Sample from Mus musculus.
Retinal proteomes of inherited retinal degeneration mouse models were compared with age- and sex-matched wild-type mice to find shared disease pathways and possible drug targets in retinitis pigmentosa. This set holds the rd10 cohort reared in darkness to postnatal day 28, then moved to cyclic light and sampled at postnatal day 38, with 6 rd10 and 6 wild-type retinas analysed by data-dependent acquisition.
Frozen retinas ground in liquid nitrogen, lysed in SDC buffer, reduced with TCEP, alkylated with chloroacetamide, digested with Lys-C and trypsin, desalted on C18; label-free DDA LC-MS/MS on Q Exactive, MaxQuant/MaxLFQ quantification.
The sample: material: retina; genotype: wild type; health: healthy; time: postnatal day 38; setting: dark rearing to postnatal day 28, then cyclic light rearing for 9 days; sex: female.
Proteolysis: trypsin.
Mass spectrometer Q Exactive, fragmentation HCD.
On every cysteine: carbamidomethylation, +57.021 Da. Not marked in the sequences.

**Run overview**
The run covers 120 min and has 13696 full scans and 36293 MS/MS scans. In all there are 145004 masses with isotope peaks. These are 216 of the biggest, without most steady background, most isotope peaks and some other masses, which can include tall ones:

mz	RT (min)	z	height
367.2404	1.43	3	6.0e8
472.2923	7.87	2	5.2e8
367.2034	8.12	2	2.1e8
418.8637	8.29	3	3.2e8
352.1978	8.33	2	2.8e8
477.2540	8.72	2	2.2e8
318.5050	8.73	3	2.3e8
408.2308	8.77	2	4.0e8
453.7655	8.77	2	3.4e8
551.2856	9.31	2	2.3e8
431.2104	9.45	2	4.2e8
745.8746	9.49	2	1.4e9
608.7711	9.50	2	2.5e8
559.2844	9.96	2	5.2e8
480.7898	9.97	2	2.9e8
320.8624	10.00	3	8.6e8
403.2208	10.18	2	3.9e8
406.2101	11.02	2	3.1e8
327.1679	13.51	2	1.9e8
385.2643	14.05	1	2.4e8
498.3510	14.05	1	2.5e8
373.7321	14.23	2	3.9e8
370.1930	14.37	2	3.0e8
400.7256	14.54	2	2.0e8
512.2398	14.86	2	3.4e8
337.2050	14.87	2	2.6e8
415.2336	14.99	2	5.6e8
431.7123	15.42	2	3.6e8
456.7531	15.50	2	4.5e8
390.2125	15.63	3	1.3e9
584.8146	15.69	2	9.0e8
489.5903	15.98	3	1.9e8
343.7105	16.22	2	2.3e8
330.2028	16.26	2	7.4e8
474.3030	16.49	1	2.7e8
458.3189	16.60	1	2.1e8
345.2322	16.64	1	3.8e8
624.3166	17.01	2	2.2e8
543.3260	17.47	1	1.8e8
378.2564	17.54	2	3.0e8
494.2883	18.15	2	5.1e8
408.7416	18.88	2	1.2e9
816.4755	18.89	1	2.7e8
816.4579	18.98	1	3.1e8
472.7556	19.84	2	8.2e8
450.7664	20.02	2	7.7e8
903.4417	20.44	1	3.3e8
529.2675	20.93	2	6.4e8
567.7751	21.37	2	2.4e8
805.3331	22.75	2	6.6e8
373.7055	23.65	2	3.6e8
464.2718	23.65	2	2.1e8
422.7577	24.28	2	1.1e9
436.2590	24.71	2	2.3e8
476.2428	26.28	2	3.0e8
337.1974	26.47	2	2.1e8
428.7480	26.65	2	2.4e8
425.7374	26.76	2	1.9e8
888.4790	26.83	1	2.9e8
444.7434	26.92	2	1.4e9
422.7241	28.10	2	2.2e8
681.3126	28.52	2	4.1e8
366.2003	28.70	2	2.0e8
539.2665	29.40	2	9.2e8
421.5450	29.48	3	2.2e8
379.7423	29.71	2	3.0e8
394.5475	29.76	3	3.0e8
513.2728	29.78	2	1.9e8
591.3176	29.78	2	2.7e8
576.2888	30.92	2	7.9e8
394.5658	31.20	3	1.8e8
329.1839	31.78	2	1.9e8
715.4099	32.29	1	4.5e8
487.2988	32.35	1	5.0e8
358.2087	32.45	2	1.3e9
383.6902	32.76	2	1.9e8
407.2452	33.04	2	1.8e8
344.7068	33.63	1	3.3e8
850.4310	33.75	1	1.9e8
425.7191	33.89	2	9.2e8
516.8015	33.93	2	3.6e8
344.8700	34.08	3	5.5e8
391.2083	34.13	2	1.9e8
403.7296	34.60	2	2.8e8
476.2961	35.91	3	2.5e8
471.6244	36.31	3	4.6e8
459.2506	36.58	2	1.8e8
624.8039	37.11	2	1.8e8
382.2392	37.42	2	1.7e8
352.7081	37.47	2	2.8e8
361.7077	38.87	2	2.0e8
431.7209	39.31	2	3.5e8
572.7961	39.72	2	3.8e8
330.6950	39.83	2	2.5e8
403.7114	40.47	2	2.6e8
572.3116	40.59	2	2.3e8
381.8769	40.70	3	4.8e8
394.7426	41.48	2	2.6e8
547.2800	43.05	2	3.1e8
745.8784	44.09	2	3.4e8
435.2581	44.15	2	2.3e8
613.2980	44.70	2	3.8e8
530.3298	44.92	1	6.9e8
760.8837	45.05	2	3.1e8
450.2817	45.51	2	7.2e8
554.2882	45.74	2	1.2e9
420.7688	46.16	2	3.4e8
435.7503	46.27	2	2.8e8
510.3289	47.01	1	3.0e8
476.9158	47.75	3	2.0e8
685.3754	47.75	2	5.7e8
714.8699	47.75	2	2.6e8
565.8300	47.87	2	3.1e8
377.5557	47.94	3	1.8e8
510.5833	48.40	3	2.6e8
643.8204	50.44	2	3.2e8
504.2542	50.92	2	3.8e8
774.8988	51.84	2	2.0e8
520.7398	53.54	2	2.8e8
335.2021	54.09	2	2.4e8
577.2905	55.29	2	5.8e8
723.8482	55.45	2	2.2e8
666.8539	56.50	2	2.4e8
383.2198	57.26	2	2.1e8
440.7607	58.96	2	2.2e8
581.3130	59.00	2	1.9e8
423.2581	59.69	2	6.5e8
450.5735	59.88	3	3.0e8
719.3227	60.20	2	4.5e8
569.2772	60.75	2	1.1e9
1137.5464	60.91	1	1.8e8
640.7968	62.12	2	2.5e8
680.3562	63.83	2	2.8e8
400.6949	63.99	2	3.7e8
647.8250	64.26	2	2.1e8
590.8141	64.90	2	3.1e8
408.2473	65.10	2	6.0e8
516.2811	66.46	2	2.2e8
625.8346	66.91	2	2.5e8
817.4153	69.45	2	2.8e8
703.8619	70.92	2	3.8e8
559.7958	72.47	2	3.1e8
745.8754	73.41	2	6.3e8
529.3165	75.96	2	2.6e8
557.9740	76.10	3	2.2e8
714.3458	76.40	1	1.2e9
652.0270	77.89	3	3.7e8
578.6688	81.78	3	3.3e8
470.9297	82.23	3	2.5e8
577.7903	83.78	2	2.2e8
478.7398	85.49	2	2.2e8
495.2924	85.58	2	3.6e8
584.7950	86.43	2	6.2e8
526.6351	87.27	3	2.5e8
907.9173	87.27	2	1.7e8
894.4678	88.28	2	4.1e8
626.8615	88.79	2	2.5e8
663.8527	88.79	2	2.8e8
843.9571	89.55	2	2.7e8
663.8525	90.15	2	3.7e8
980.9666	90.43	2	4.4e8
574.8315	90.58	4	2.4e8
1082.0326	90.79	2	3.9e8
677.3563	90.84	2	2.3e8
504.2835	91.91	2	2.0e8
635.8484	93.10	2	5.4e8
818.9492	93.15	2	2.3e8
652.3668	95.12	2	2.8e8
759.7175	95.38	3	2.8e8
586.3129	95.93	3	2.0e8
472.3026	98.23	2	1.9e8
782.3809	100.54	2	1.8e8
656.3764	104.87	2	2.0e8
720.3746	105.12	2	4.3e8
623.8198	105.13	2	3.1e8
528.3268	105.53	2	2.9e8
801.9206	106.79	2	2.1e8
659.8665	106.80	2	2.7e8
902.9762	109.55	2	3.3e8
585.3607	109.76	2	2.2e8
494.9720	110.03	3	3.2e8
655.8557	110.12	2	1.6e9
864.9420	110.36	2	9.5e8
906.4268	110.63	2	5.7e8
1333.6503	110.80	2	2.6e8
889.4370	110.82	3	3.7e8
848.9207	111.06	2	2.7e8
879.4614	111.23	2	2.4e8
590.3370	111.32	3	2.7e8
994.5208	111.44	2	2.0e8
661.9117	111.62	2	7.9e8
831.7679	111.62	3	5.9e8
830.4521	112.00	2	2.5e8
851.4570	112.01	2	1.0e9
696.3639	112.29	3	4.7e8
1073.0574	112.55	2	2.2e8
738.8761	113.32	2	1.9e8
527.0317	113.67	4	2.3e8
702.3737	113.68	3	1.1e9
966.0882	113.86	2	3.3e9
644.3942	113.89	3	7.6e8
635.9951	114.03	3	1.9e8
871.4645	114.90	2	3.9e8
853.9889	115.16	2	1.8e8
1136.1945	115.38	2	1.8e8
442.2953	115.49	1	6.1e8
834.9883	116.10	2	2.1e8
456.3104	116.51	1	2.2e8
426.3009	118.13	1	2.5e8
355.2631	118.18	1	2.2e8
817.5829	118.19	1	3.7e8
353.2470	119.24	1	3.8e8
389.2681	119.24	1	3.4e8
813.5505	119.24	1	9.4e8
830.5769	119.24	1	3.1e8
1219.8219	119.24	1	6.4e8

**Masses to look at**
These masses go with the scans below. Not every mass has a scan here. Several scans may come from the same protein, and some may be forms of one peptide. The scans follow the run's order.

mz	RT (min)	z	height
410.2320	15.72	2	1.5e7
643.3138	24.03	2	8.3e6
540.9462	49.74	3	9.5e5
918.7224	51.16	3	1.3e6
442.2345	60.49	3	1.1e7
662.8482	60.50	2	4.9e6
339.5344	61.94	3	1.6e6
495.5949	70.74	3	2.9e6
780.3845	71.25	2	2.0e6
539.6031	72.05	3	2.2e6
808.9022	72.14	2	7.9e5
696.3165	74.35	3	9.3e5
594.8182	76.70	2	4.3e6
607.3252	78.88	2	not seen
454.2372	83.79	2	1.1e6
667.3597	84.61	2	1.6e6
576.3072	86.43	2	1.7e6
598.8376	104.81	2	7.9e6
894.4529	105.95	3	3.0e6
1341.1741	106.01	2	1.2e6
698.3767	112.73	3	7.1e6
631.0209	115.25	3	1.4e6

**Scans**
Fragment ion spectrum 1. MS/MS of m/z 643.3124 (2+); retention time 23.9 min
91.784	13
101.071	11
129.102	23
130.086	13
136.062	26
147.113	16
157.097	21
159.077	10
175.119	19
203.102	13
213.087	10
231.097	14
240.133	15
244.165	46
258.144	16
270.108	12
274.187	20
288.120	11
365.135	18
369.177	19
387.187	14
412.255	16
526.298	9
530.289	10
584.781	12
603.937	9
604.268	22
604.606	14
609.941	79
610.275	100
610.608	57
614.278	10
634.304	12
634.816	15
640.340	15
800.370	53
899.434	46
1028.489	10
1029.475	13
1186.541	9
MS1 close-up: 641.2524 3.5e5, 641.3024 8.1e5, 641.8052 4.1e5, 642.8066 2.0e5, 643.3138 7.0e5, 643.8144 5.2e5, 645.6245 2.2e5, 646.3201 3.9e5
What each peak is: 147.113 (y1+ +K) | 244.165 (y2+ +P) | 412.255 (y4+ +PA) | 526.298 (y6+ +GG) | 640.340 (y7+ +N) | 800.370 (y8+ +C) | 899.434 (y9+ +V) | 1028.489 (y10+ +E) | 1186.541 (y12+ +GT) | 157.097 (b2+ +VG) | 258.144 (b3+ +T) | 387.187 (b4+ +E) | 130.086 (y1-NH3+) | 240.133 (b3-H2O+) | 369.177 (b4-H2O+) | 129.102 (a2+) | 634.304 (precursor-H2O++) | 159.077 (int GT) | 203.102 (int TE-CO) | 213.087 (int TE-H2O) | 231.097 (int TE) | 270.108 (int GTE-H2O) | 288.120 (int GTE)
Assignment: VGTEVCNGGPAPK
Certainty: almost certain

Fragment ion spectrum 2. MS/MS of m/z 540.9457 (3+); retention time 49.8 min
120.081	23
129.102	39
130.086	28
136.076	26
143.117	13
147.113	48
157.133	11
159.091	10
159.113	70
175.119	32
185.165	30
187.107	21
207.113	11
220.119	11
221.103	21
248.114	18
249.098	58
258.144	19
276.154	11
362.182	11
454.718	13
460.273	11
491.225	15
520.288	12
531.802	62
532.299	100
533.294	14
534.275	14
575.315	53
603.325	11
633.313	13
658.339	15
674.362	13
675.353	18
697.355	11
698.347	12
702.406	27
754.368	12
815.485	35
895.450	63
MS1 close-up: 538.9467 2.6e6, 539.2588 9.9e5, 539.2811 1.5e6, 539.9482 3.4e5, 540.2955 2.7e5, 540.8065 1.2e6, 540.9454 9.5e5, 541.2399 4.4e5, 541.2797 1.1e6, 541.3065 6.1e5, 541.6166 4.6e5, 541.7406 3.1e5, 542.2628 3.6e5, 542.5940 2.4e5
What each peak is: 147.113 (y1+ +K) | 575.315 (y10++) | 697.355 (y12++ +ED) | 754.368 (y13++ +N) | 129.102 (y1-H2O+) | 130.086 (y1-NH3+) | 491.225 (b9-NH3++) | 136.076 (immonium Y)
Assignment: LNEDPEGSRITYVK
Certainty: highly likely

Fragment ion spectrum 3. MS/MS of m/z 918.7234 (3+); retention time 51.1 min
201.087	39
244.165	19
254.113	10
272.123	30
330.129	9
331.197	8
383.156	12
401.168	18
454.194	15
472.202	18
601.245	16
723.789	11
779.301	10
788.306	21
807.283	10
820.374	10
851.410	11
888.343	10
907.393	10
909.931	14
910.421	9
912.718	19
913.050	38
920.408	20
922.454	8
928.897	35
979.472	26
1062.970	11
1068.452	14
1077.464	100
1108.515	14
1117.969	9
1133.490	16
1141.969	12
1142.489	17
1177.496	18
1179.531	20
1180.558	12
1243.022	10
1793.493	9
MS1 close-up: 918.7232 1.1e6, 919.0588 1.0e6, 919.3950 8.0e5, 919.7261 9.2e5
What each peak is: 244.165 (y2+ +PK) | 331.197 (y3+ +S) | 851.410 (y9+) | 922.454 (y10+ +A) | 979.472 (y11+ +G) | 1108.515 (y12+ +E) | 1179.531 (y13+ +A) | 909.931 (y20++) | 1077.464 (y23++ +PAE[+37.9469]) | 1141.969 (y24++ +E) | 1177.496 (y25++ +A) | 201.087 (b2+ +EA) | 272.123 (b3+ +A) | 401.168 (b4+ +E) | 472.202 (b5+ +A) | 601.245 (b6+ +E) | 1068.452 (y23-H2O++) | 1133.490 (y24-NH3++) | 254.113 (b3-H2O+) | 383.156 (b4-H2O+) | 454.194 (b5-H2O+) | 912.718 (precursor-H2O+++) | 913.050 (precursor-NH3+++) | 330.129 (int EAE)
Assignment: EAAEAEPAEPSSPAAEAEGASASSTSSPK and a calcium ion in place of two protons (+37.947 Da), position not fixed by the fragments
Certainty: about even

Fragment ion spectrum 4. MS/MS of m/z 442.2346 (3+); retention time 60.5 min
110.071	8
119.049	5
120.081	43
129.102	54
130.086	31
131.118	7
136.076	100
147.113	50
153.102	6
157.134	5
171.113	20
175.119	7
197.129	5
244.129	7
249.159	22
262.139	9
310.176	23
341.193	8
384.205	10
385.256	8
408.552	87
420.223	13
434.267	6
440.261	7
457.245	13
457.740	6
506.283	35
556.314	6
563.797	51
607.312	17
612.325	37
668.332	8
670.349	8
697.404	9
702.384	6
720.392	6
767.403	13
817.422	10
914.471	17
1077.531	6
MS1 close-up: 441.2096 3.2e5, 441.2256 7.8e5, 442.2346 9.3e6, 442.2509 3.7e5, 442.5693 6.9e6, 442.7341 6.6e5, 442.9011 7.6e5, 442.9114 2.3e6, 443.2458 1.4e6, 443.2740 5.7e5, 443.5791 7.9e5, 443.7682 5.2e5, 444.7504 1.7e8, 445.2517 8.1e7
What each peak is: 147.113 (y1+ +K) | 310.176 (y2+ +Y) | 457.245 (y3+ +F) | 556.314 (y4+ +V) | 506.283 (y8++) | 563.797 (y9++ +D) | 612.325 (y10++ +P) | 408.552 (y10+++) | 129.102 (y1-H2O+) | 130.086 (y1-NH3+) | 171.113 (a2+) | 668.332 (int PDGREI) | 120.081 (immonium F) | 136.076 (immonium Y)
Assignment: TPDGREIVFYK
Certainty: almost certain

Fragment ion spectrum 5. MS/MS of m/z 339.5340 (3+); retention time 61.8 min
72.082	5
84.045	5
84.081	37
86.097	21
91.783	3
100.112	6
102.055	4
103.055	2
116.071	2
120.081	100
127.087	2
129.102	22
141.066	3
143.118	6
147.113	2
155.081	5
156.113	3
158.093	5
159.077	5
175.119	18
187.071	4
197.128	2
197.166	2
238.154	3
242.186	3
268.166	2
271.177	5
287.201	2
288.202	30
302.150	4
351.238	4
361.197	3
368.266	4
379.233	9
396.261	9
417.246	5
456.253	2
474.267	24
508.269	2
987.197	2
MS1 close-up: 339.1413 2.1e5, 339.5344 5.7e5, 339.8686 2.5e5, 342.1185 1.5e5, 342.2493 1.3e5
What each peak is: 175.119 (y1+ +R) | 288.202 (y2+ +I) | 417.246 (y3+ +E) | 474.267 (y4+ +G) | 242.186 (b2+ +KL) | 396.261 (b4+ +PG) | 158.093 (y1-NH3+) | 271.177 (y2-NH3+) | 456.253 (y4-H2O+) | 379.233 (b4-NH3+) | 368.266 (a4+) | 127.087 (int PG-CO) | 155.081 (int PG) | 159.077 (int GE-CO) | 187.071 (int GE) | 268.166 (int LPG) | 302.150 (int PGF) | 84.045 (immonium E-H2O) | 84.081 (immonium K-NH3) | 86.097 (immonium L/I) | 102.055 (immonium E) | 120.081 (immonium F)
Assignment: KLPGFGEIR
Certainty: almost certain

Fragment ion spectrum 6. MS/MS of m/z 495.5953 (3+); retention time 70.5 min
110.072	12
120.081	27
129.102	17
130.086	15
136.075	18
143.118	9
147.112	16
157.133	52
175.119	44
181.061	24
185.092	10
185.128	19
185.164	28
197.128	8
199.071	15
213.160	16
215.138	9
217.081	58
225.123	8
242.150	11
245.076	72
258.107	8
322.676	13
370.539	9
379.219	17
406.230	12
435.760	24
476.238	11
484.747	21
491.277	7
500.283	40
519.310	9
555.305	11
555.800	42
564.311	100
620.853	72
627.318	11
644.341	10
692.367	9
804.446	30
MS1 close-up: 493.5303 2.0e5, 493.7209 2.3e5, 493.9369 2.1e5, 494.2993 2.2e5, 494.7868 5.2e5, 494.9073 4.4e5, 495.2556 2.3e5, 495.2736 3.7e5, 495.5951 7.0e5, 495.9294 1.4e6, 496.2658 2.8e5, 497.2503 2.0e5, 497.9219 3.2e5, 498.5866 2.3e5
What each peak is: 175.119 (y1+ +R) | 644.341 (y5+) | 322.676 (y5++) | 379.219 (y6++ +L) | 435.760 (y7++ +I) | 500.283 (y8++ +E) | 564.311 (y9++ +Q) | 620.853 (y10++ +I) | 245.076 (b2+ +DE) | 627.318 (y5-NH3+) | 491.277 (y8-H2O++) | 555.305 (y9-H2O++) | 555.800 (y9-NH3++) | 217.081 (a2+) | 242.150 (int IQ) | 258.107 (int QE)
Assignment: DEIQEILPTRDR
Certainty: almost certain

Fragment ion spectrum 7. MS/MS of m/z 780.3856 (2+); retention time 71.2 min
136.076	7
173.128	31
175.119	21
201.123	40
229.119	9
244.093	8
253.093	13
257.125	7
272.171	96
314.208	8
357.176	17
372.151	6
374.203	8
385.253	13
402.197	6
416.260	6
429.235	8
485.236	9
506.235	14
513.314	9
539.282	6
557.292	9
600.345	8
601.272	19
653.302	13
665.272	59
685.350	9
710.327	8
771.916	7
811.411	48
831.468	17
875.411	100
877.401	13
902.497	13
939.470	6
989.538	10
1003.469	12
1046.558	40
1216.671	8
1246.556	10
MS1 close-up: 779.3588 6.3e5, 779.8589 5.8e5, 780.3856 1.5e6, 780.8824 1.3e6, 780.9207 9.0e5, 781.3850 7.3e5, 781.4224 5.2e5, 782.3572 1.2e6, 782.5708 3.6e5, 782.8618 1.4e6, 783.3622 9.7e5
What each peak is: 175.119 (y1+ +R) | 665.272 (y5+) | 875.411 (y7+ +PI) | 1003.469 (y8+ +Q) | 1246.556 (y10+ +DQ) | 201.123 (b2+ +TV) | 314.208 (b3+ +L) | 429.235 (b4+ +D) | 557.292 (b5+ +Q) | 685.350 (b6+ +Q) | 601.272 (y5-CH4SO+) | 811.411 (y7-CH4SO+) | 939.470 (y8-CH4SO+) | 539.282 (b5-H2O+) | 173.128 (a2+) | 229.119 (int LD) | 244.093 (int DQ) | 257.125 (int QQ) | 357.176 (int LDQ) | 372.151 (int DQQ) | 485.236 (int LDQQ)
Assignment: TVLDQQPIPMM[+15.9949]DR
Certainty: about even
Alternatives: TVLDQQPIPM[+15.9949]MDR (about even)
The doubt is over which residue is modified.
Likely also present: LGSSGLGSASSIQAAVR (2+, m/z 780.92): 402.197 (b5+) | 416.260 (y4+) | 831.468 (y8+) | 989.538 (y10+) | 1046.558 (y11+) | 1216.671 (y13+)

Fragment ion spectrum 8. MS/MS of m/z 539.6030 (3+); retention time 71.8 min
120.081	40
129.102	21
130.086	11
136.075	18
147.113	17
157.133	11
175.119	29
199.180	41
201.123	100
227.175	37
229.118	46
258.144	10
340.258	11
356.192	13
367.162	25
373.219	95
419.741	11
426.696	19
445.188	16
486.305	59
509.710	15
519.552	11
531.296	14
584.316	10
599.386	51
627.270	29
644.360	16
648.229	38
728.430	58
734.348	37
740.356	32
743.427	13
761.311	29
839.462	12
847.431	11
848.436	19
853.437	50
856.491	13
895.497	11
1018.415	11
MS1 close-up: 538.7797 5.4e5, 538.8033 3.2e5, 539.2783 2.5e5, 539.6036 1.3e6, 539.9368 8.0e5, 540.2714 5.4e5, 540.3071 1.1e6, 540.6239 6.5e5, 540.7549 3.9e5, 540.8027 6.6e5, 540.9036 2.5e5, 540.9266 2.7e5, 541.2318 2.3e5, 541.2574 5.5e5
What each peak is: 175.119 (y1+ +R) | 373.219 (y3+ +PT) | 486.305 (y4+ +L) | 599.386 (y5+ +I) | 728.430 (y6+ +E) | 856.491 (y7+ +Q) | 648.229 (b5+) | 761.311 (b6+ +I) | 445.188 (b7++ +Q) | 1018.415 (b8+ +E) | 509.710 (b8++) | 356.192 (y3-NH3+) | 839.462 (y7-NH3+) | 419.741 (y7-H2O++) | 199.180 (int IL-CO) | 227.175 (int IL)
Assignment: CDKDEIQEILPTR
Certainty: almost certain

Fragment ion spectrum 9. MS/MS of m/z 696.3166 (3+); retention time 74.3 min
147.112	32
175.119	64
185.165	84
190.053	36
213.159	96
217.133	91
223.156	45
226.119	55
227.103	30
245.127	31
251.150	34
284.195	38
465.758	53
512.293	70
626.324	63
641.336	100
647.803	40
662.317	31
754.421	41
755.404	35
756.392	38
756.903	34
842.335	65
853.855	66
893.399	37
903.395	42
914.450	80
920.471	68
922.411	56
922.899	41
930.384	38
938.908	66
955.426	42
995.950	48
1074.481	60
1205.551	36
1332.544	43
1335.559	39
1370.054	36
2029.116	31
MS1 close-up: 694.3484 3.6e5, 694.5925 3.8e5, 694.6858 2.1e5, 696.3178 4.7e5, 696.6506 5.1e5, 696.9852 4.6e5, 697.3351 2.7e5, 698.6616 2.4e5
What each peak is: 175.119 (y1+ +R) | 512.293 (y4+ +THV) | 641.336 (y5+ +E) | 754.421 (y6+ +L) | 914.450 (y7+ +C) | 1074.481 (y8+ +C) | 893.399 (y14++) | 245.127 (b2+ +PF) | 626.324 (b6+) | 217.133 (a2+)
Assignment: PFGPQVEEECCLETHVR
Certainty: almost certain

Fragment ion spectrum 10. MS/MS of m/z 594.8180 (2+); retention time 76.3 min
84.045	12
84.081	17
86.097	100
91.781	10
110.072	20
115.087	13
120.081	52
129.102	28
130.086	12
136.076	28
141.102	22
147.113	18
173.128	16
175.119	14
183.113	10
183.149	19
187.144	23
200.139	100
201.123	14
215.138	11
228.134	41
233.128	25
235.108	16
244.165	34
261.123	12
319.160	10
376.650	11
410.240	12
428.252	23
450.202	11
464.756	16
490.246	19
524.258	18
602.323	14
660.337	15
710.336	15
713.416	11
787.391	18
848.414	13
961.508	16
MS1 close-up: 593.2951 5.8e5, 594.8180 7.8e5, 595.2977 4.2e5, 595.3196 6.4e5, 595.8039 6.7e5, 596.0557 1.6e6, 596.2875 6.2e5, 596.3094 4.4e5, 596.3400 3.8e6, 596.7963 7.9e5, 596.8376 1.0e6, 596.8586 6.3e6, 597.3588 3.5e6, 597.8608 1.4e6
What each peak is: 147.113 (y1+ +K) | 319.160 (y3+ +N[+0.9840]G) | 450.202 (y4+ +M) | 660.337 (y6+ +PI) | 848.414 (y8+ +ST) | 961.508 (y9+ +L) | 228.134 (b2+ +NI) | 428.252 (b4+ +LS) | 129.102 (y1-H2O+) | 130.086 (y1-NH3+) | 410.240 (b4-H2O+) | 200.139 (a2+) | 173.128 (int LS-CO) | 183.113 (int LS-H2O) | 201.123 (int LS) | 84.081 (immonium K-NH3) | 86.097 (immonium L/I)
Assignment: NILSTPIMN[+0.9840]GK
Certainty: highly likely

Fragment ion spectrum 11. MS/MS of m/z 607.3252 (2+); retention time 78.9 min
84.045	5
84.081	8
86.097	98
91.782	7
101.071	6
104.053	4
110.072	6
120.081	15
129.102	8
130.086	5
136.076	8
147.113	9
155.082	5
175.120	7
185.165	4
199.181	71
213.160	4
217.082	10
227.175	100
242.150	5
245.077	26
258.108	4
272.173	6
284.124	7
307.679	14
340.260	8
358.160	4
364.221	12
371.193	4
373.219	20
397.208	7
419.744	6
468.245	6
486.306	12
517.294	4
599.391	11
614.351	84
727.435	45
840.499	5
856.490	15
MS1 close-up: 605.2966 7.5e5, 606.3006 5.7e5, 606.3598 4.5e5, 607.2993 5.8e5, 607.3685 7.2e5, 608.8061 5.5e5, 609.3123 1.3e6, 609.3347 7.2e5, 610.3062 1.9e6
Against scan 6, this peptide measures about 271.13 Da lighter. The peaks in common include that scan's b2+ and y1+. Moved by the same mass: that scan's y5+ to 373.219 (y3+ here).
What each peak is: 175.120 (y1+ +R) | 373.219 (y3+ +PT) | 486.306 (y4+ +L) | 599.391 (y5+ +I) | 856.490 (y7+ +QE) | 245.077 (b2+ +DE) | 358.160 (b3+ +I) | 419.744 (y7-H2O++) | 217.082 (a2+) | 371.193 (int EIQ) | 84.045 (immonium E-H2O) | 86.097 (immonium L/I) | 101.071 (immonium Q)
Assignment: DEIQEILPTR
Certainty: almost certain

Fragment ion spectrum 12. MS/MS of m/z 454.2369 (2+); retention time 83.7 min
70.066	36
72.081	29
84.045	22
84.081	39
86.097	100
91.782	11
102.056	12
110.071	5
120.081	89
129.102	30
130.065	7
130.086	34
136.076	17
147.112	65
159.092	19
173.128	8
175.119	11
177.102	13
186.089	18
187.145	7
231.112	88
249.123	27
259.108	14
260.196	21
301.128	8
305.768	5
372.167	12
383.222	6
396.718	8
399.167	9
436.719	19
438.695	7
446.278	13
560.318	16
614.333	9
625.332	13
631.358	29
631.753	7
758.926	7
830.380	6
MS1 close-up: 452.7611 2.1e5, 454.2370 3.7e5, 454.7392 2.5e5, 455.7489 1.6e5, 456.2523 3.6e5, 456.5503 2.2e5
What each peak is: -
Assignment: not identified

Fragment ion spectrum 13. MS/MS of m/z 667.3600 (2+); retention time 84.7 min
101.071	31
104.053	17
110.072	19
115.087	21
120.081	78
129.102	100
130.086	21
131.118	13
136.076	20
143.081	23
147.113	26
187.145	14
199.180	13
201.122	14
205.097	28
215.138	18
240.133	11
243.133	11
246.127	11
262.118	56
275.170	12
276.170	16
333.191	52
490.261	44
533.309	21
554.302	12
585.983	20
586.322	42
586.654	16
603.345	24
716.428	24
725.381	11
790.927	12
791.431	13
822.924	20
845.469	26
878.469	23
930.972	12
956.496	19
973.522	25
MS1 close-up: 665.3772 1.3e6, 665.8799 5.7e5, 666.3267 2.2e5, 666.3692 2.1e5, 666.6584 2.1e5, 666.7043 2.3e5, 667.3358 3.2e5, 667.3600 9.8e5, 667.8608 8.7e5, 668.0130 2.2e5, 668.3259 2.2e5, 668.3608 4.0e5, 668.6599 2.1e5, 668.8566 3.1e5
What each peak is: 147.113 (y1+ +K) | 275.170 (y2+ +Q) | 490.261 (y4+ +SQ) | 603.345 (y5+ +L) | 716.428 (y6+ +L) | 845.469 (y7+ +E) | 973.522 (y8+ +Q) | 205.097 (b2+ +FG) | 262.118 (b3+ +G) | 129.102 (y1-H2O+) | 130.086 (y1-NH3+) | 586.322 (y5-NH3+) | 956.496 (y8-NH3+) | 201.122 (int LS) | 215.138 (int EL-CO) | 243.133 (int EL) | 101.071 (immonium Q) | 120.081 (immonium F)
Assignment: FGGVQELLSQQK
Certainty: almost certain

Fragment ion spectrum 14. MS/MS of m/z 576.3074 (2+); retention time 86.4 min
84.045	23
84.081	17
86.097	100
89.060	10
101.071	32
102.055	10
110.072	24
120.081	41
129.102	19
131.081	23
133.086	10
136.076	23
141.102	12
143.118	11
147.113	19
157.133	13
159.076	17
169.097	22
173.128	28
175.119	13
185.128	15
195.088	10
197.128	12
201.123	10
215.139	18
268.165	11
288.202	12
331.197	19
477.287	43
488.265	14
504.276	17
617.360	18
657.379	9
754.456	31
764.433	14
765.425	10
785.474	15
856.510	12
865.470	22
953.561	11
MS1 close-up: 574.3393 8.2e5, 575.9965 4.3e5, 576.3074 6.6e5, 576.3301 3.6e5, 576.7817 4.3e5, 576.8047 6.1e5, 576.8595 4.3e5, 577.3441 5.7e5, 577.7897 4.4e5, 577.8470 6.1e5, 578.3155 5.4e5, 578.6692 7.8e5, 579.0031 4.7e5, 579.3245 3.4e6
What each peak is: 175.119 (y1+ +R) | 288.202 (y2+ +I) | 504.276 (y4+ +SE) | 617.360 (y5+ +L) | 764.433 (y6+ +F) | 865.470 (y7+ +T) | 159.076 (b2+ +SA) | 488.265 (y8-H2O++) | 131.081 (a2+) | 84.045 (immonium E-H2O) | 86.097 (immonium L/I) | 101.071 (immonium Q) | 102.055 (immonium E) | 120.081 (immonium F)
Assignment: SAQTFLSEIR
Certainty: almost certain

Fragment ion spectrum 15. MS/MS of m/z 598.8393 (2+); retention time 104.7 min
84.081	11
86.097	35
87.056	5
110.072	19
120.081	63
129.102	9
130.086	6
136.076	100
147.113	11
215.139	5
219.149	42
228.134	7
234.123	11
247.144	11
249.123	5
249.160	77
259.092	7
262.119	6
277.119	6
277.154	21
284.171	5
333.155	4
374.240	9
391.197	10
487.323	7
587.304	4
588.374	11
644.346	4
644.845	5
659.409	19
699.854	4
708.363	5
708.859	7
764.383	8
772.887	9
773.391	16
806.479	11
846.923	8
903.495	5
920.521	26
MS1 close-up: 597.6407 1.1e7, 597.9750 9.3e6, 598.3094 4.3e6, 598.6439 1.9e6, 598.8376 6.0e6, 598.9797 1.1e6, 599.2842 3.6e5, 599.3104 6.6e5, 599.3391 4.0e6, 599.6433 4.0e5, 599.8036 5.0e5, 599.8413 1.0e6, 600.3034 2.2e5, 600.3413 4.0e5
What each peak is: 147.113 (y1+ +K) | 374.240 (y3+ +NL) | 487.323 (y4+ +L) | 588.374 (y5+ +T) | 659.409 (y6+ +A) | 806.479 (y7+ +F) | 920.521 (y8+ +N) | 277.154 (b2+ +YL) | 391.197 (b3+ +N) | 129.102 (y1-H2O+) | 130.086 (y1-NH3+) | 903.495 (y8-NH3+) | 249.160 (a2+) | 215.139 (int TL) | 228.134 (int LN) | 234.123 (int NF-CO) | 262.119 (int NF) | 333.155 (int NFA) | 84.081 (immonium K-NH3) | 86.097 (immonium L/I) | 87.056 (immonium N) | 120.081 (immonium F) | 136.076 (immonium Y)
Assignment: YLNFATLNLK
Certainty: almost certain

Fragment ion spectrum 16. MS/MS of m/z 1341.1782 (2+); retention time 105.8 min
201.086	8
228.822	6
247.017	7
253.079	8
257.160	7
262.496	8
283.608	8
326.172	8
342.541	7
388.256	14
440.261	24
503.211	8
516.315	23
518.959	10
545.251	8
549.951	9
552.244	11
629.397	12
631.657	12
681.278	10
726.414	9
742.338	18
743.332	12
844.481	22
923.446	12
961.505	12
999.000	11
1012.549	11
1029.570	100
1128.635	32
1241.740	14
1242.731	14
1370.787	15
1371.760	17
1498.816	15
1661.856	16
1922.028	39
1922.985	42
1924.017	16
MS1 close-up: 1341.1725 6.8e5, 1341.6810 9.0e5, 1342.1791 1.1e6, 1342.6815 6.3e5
What each peak is: 388.256 (y3+ +LQK) | 516.315 (y4+ +Q) | 629.397 (y5+ +L) | 844.481 (y7+ +SQ) | 1029.570 (y9+ +GQ) | 1128.635 (y10+ +V) | 1241.740 (y11+ +L) | 1370.787 (y12+ +E) | 1498.816 (y13+ +Q) | 1661.856 (y14+ +Y) | 1922.028 (y16+ +PY) | 961.505 (y16++) | 201.086 (b2+ +AE) | 257.160 (y2-H2O+) | 1012.549 (y9-NH3+) | 742.338 (b8-H2O+) | 743.332 (b8-NH3+) | 552.244 (int PYYQ)
Assignment: AELTNSGSPYYQELVGQSQLQLQK
Certainty: almost certain

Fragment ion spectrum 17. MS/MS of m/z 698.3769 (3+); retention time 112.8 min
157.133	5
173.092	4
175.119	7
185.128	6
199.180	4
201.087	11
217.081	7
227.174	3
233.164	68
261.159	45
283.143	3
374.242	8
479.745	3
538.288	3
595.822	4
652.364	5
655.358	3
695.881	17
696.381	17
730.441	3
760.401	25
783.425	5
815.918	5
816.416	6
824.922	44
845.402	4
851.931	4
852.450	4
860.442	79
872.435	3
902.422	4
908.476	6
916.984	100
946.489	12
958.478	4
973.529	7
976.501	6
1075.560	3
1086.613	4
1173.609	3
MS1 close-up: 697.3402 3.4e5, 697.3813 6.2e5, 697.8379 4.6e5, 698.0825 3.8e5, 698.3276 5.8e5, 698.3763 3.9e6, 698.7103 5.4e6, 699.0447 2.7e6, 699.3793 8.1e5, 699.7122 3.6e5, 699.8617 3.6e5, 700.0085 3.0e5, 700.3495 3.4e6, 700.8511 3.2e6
What each peak is: 175.119 (y1+ +R) | 595.822 (y9++) | 652.364 (y10++ +L) | 695.881 (y11++ +S) | 760.401 (y12++ +E) | 824.922 (y13++ +E) | 860.442 (y14++ +A) | 916.984 (y15++ +L) | 973.529 (y16++ +L) | 261.159 (b2+ +FL) | 374.242 (b3+ +L) | 655.358 (y5-NH3+) | 783.425 (y6-NH3+) | 946.489 (y7-NH3+) | 1173.609 (y9-NH3+) | 815.918 (y13-H2O++) | 816.416 (y13-NH3++) | 851.931 (y14-NH3++) | 908.476 (y15-NH3++) | 233.164 (a2+) | 157.133 (int LA-CO) | 173.092 (int AE-CO) | 185.128 (int LA) | 199.180 (int LL-CO) | 201.087 (int AE) | 217.081 (int ES) | 227.174 (int LL) | 696.381 (y11++ 13C)
Assignment: FLLAEESLNIYQNLNRR
Certainty: almost certain

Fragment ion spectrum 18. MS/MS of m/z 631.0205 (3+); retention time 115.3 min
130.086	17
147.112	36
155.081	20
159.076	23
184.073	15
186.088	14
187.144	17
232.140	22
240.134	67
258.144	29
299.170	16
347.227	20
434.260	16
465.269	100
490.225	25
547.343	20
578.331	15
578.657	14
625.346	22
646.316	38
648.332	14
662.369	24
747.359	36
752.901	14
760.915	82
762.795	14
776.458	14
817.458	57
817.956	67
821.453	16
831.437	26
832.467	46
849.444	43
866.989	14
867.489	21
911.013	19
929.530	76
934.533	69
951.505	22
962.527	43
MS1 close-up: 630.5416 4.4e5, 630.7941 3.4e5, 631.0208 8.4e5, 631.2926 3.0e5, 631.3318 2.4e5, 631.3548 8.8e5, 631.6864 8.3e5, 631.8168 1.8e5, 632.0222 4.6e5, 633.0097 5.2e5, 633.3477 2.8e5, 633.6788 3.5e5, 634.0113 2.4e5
What each peak is: -
Assignment: no peptide assigned

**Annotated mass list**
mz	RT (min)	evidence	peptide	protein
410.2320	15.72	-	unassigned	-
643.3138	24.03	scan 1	VGTEVCNGGPAPK	Pde6b
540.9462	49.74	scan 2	LNEDPEGSRITYVK	Oard1
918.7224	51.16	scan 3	EAAEAEPAEPSSPAAEAEGASASSTSSPK with a calcium ion in place of two protons (+37.947 Da); the site is not settled (only a guess)	Marcks, if the peptide is right
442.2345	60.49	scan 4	TPDGREIVFYK	Pde6b
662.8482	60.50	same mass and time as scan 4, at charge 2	TPDGREIVFYK	Pde6b
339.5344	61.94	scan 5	KLPGFGEIR	Impg1
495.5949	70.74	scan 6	DEIQEILPTRDR	Pde6b
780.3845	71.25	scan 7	TVLDQQPIPMM[+15.9949]DR (site uncertain)	Pde6b
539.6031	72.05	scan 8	CDKDEIQEILPTR	Pde6b
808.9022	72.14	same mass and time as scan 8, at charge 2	CDKDEIQEILPTR	Pde6b
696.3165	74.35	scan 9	PFGPQVEEECCLETHVR	Padi2
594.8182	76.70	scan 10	NILSTPIMN[+0.9840]GK	Pde6b
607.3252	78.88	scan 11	DEIQEILPTR	Pde6b
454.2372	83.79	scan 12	unassigned	-
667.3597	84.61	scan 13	FGGVQELLSQQK	Oard1
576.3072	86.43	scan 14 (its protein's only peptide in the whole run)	SAQTFLSEIR	Ssbp2 (or a close relative) (rests on one peptide)
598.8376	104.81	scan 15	YLNFATLNLK	Pde6b
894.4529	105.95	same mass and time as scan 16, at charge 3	AELTNSGSPYYQELVGQSQLQLQK	Impg1
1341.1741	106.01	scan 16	AELTNSGSPYYQELVGQSQLQLQK	Impg1
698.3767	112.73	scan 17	FLLAEESLNIYQNLNRR	Pde6b
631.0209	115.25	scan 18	unassigned	-

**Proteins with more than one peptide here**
- Scans 1, 4, 6, 7, 8, 10, 11, 15 and 17: 9 peptides of Rod cGMP-specific 3',5'-cyclic phosphodiesterase subunit beta (Pde6b, P23440). These scans cover residues 174-184, 212-221, 305-315, 458-472, 635-651, 749-761 and 837-849 of its 856 residues.
- Scans 2 and 13: 2 peptides of ADP-ribose glycohydrolase OARD1 (Oard1, Q8R5F3). These scans cover residues 5-18 and 52-63 of its 152 residues.
- Scans 5 and 16: 2 peptides of Interphotoreceptor matrix proteoglycan 1 (Impg1, Q8R1W8). These scans cover residues 252-275 and 279-287 of its 798 residues.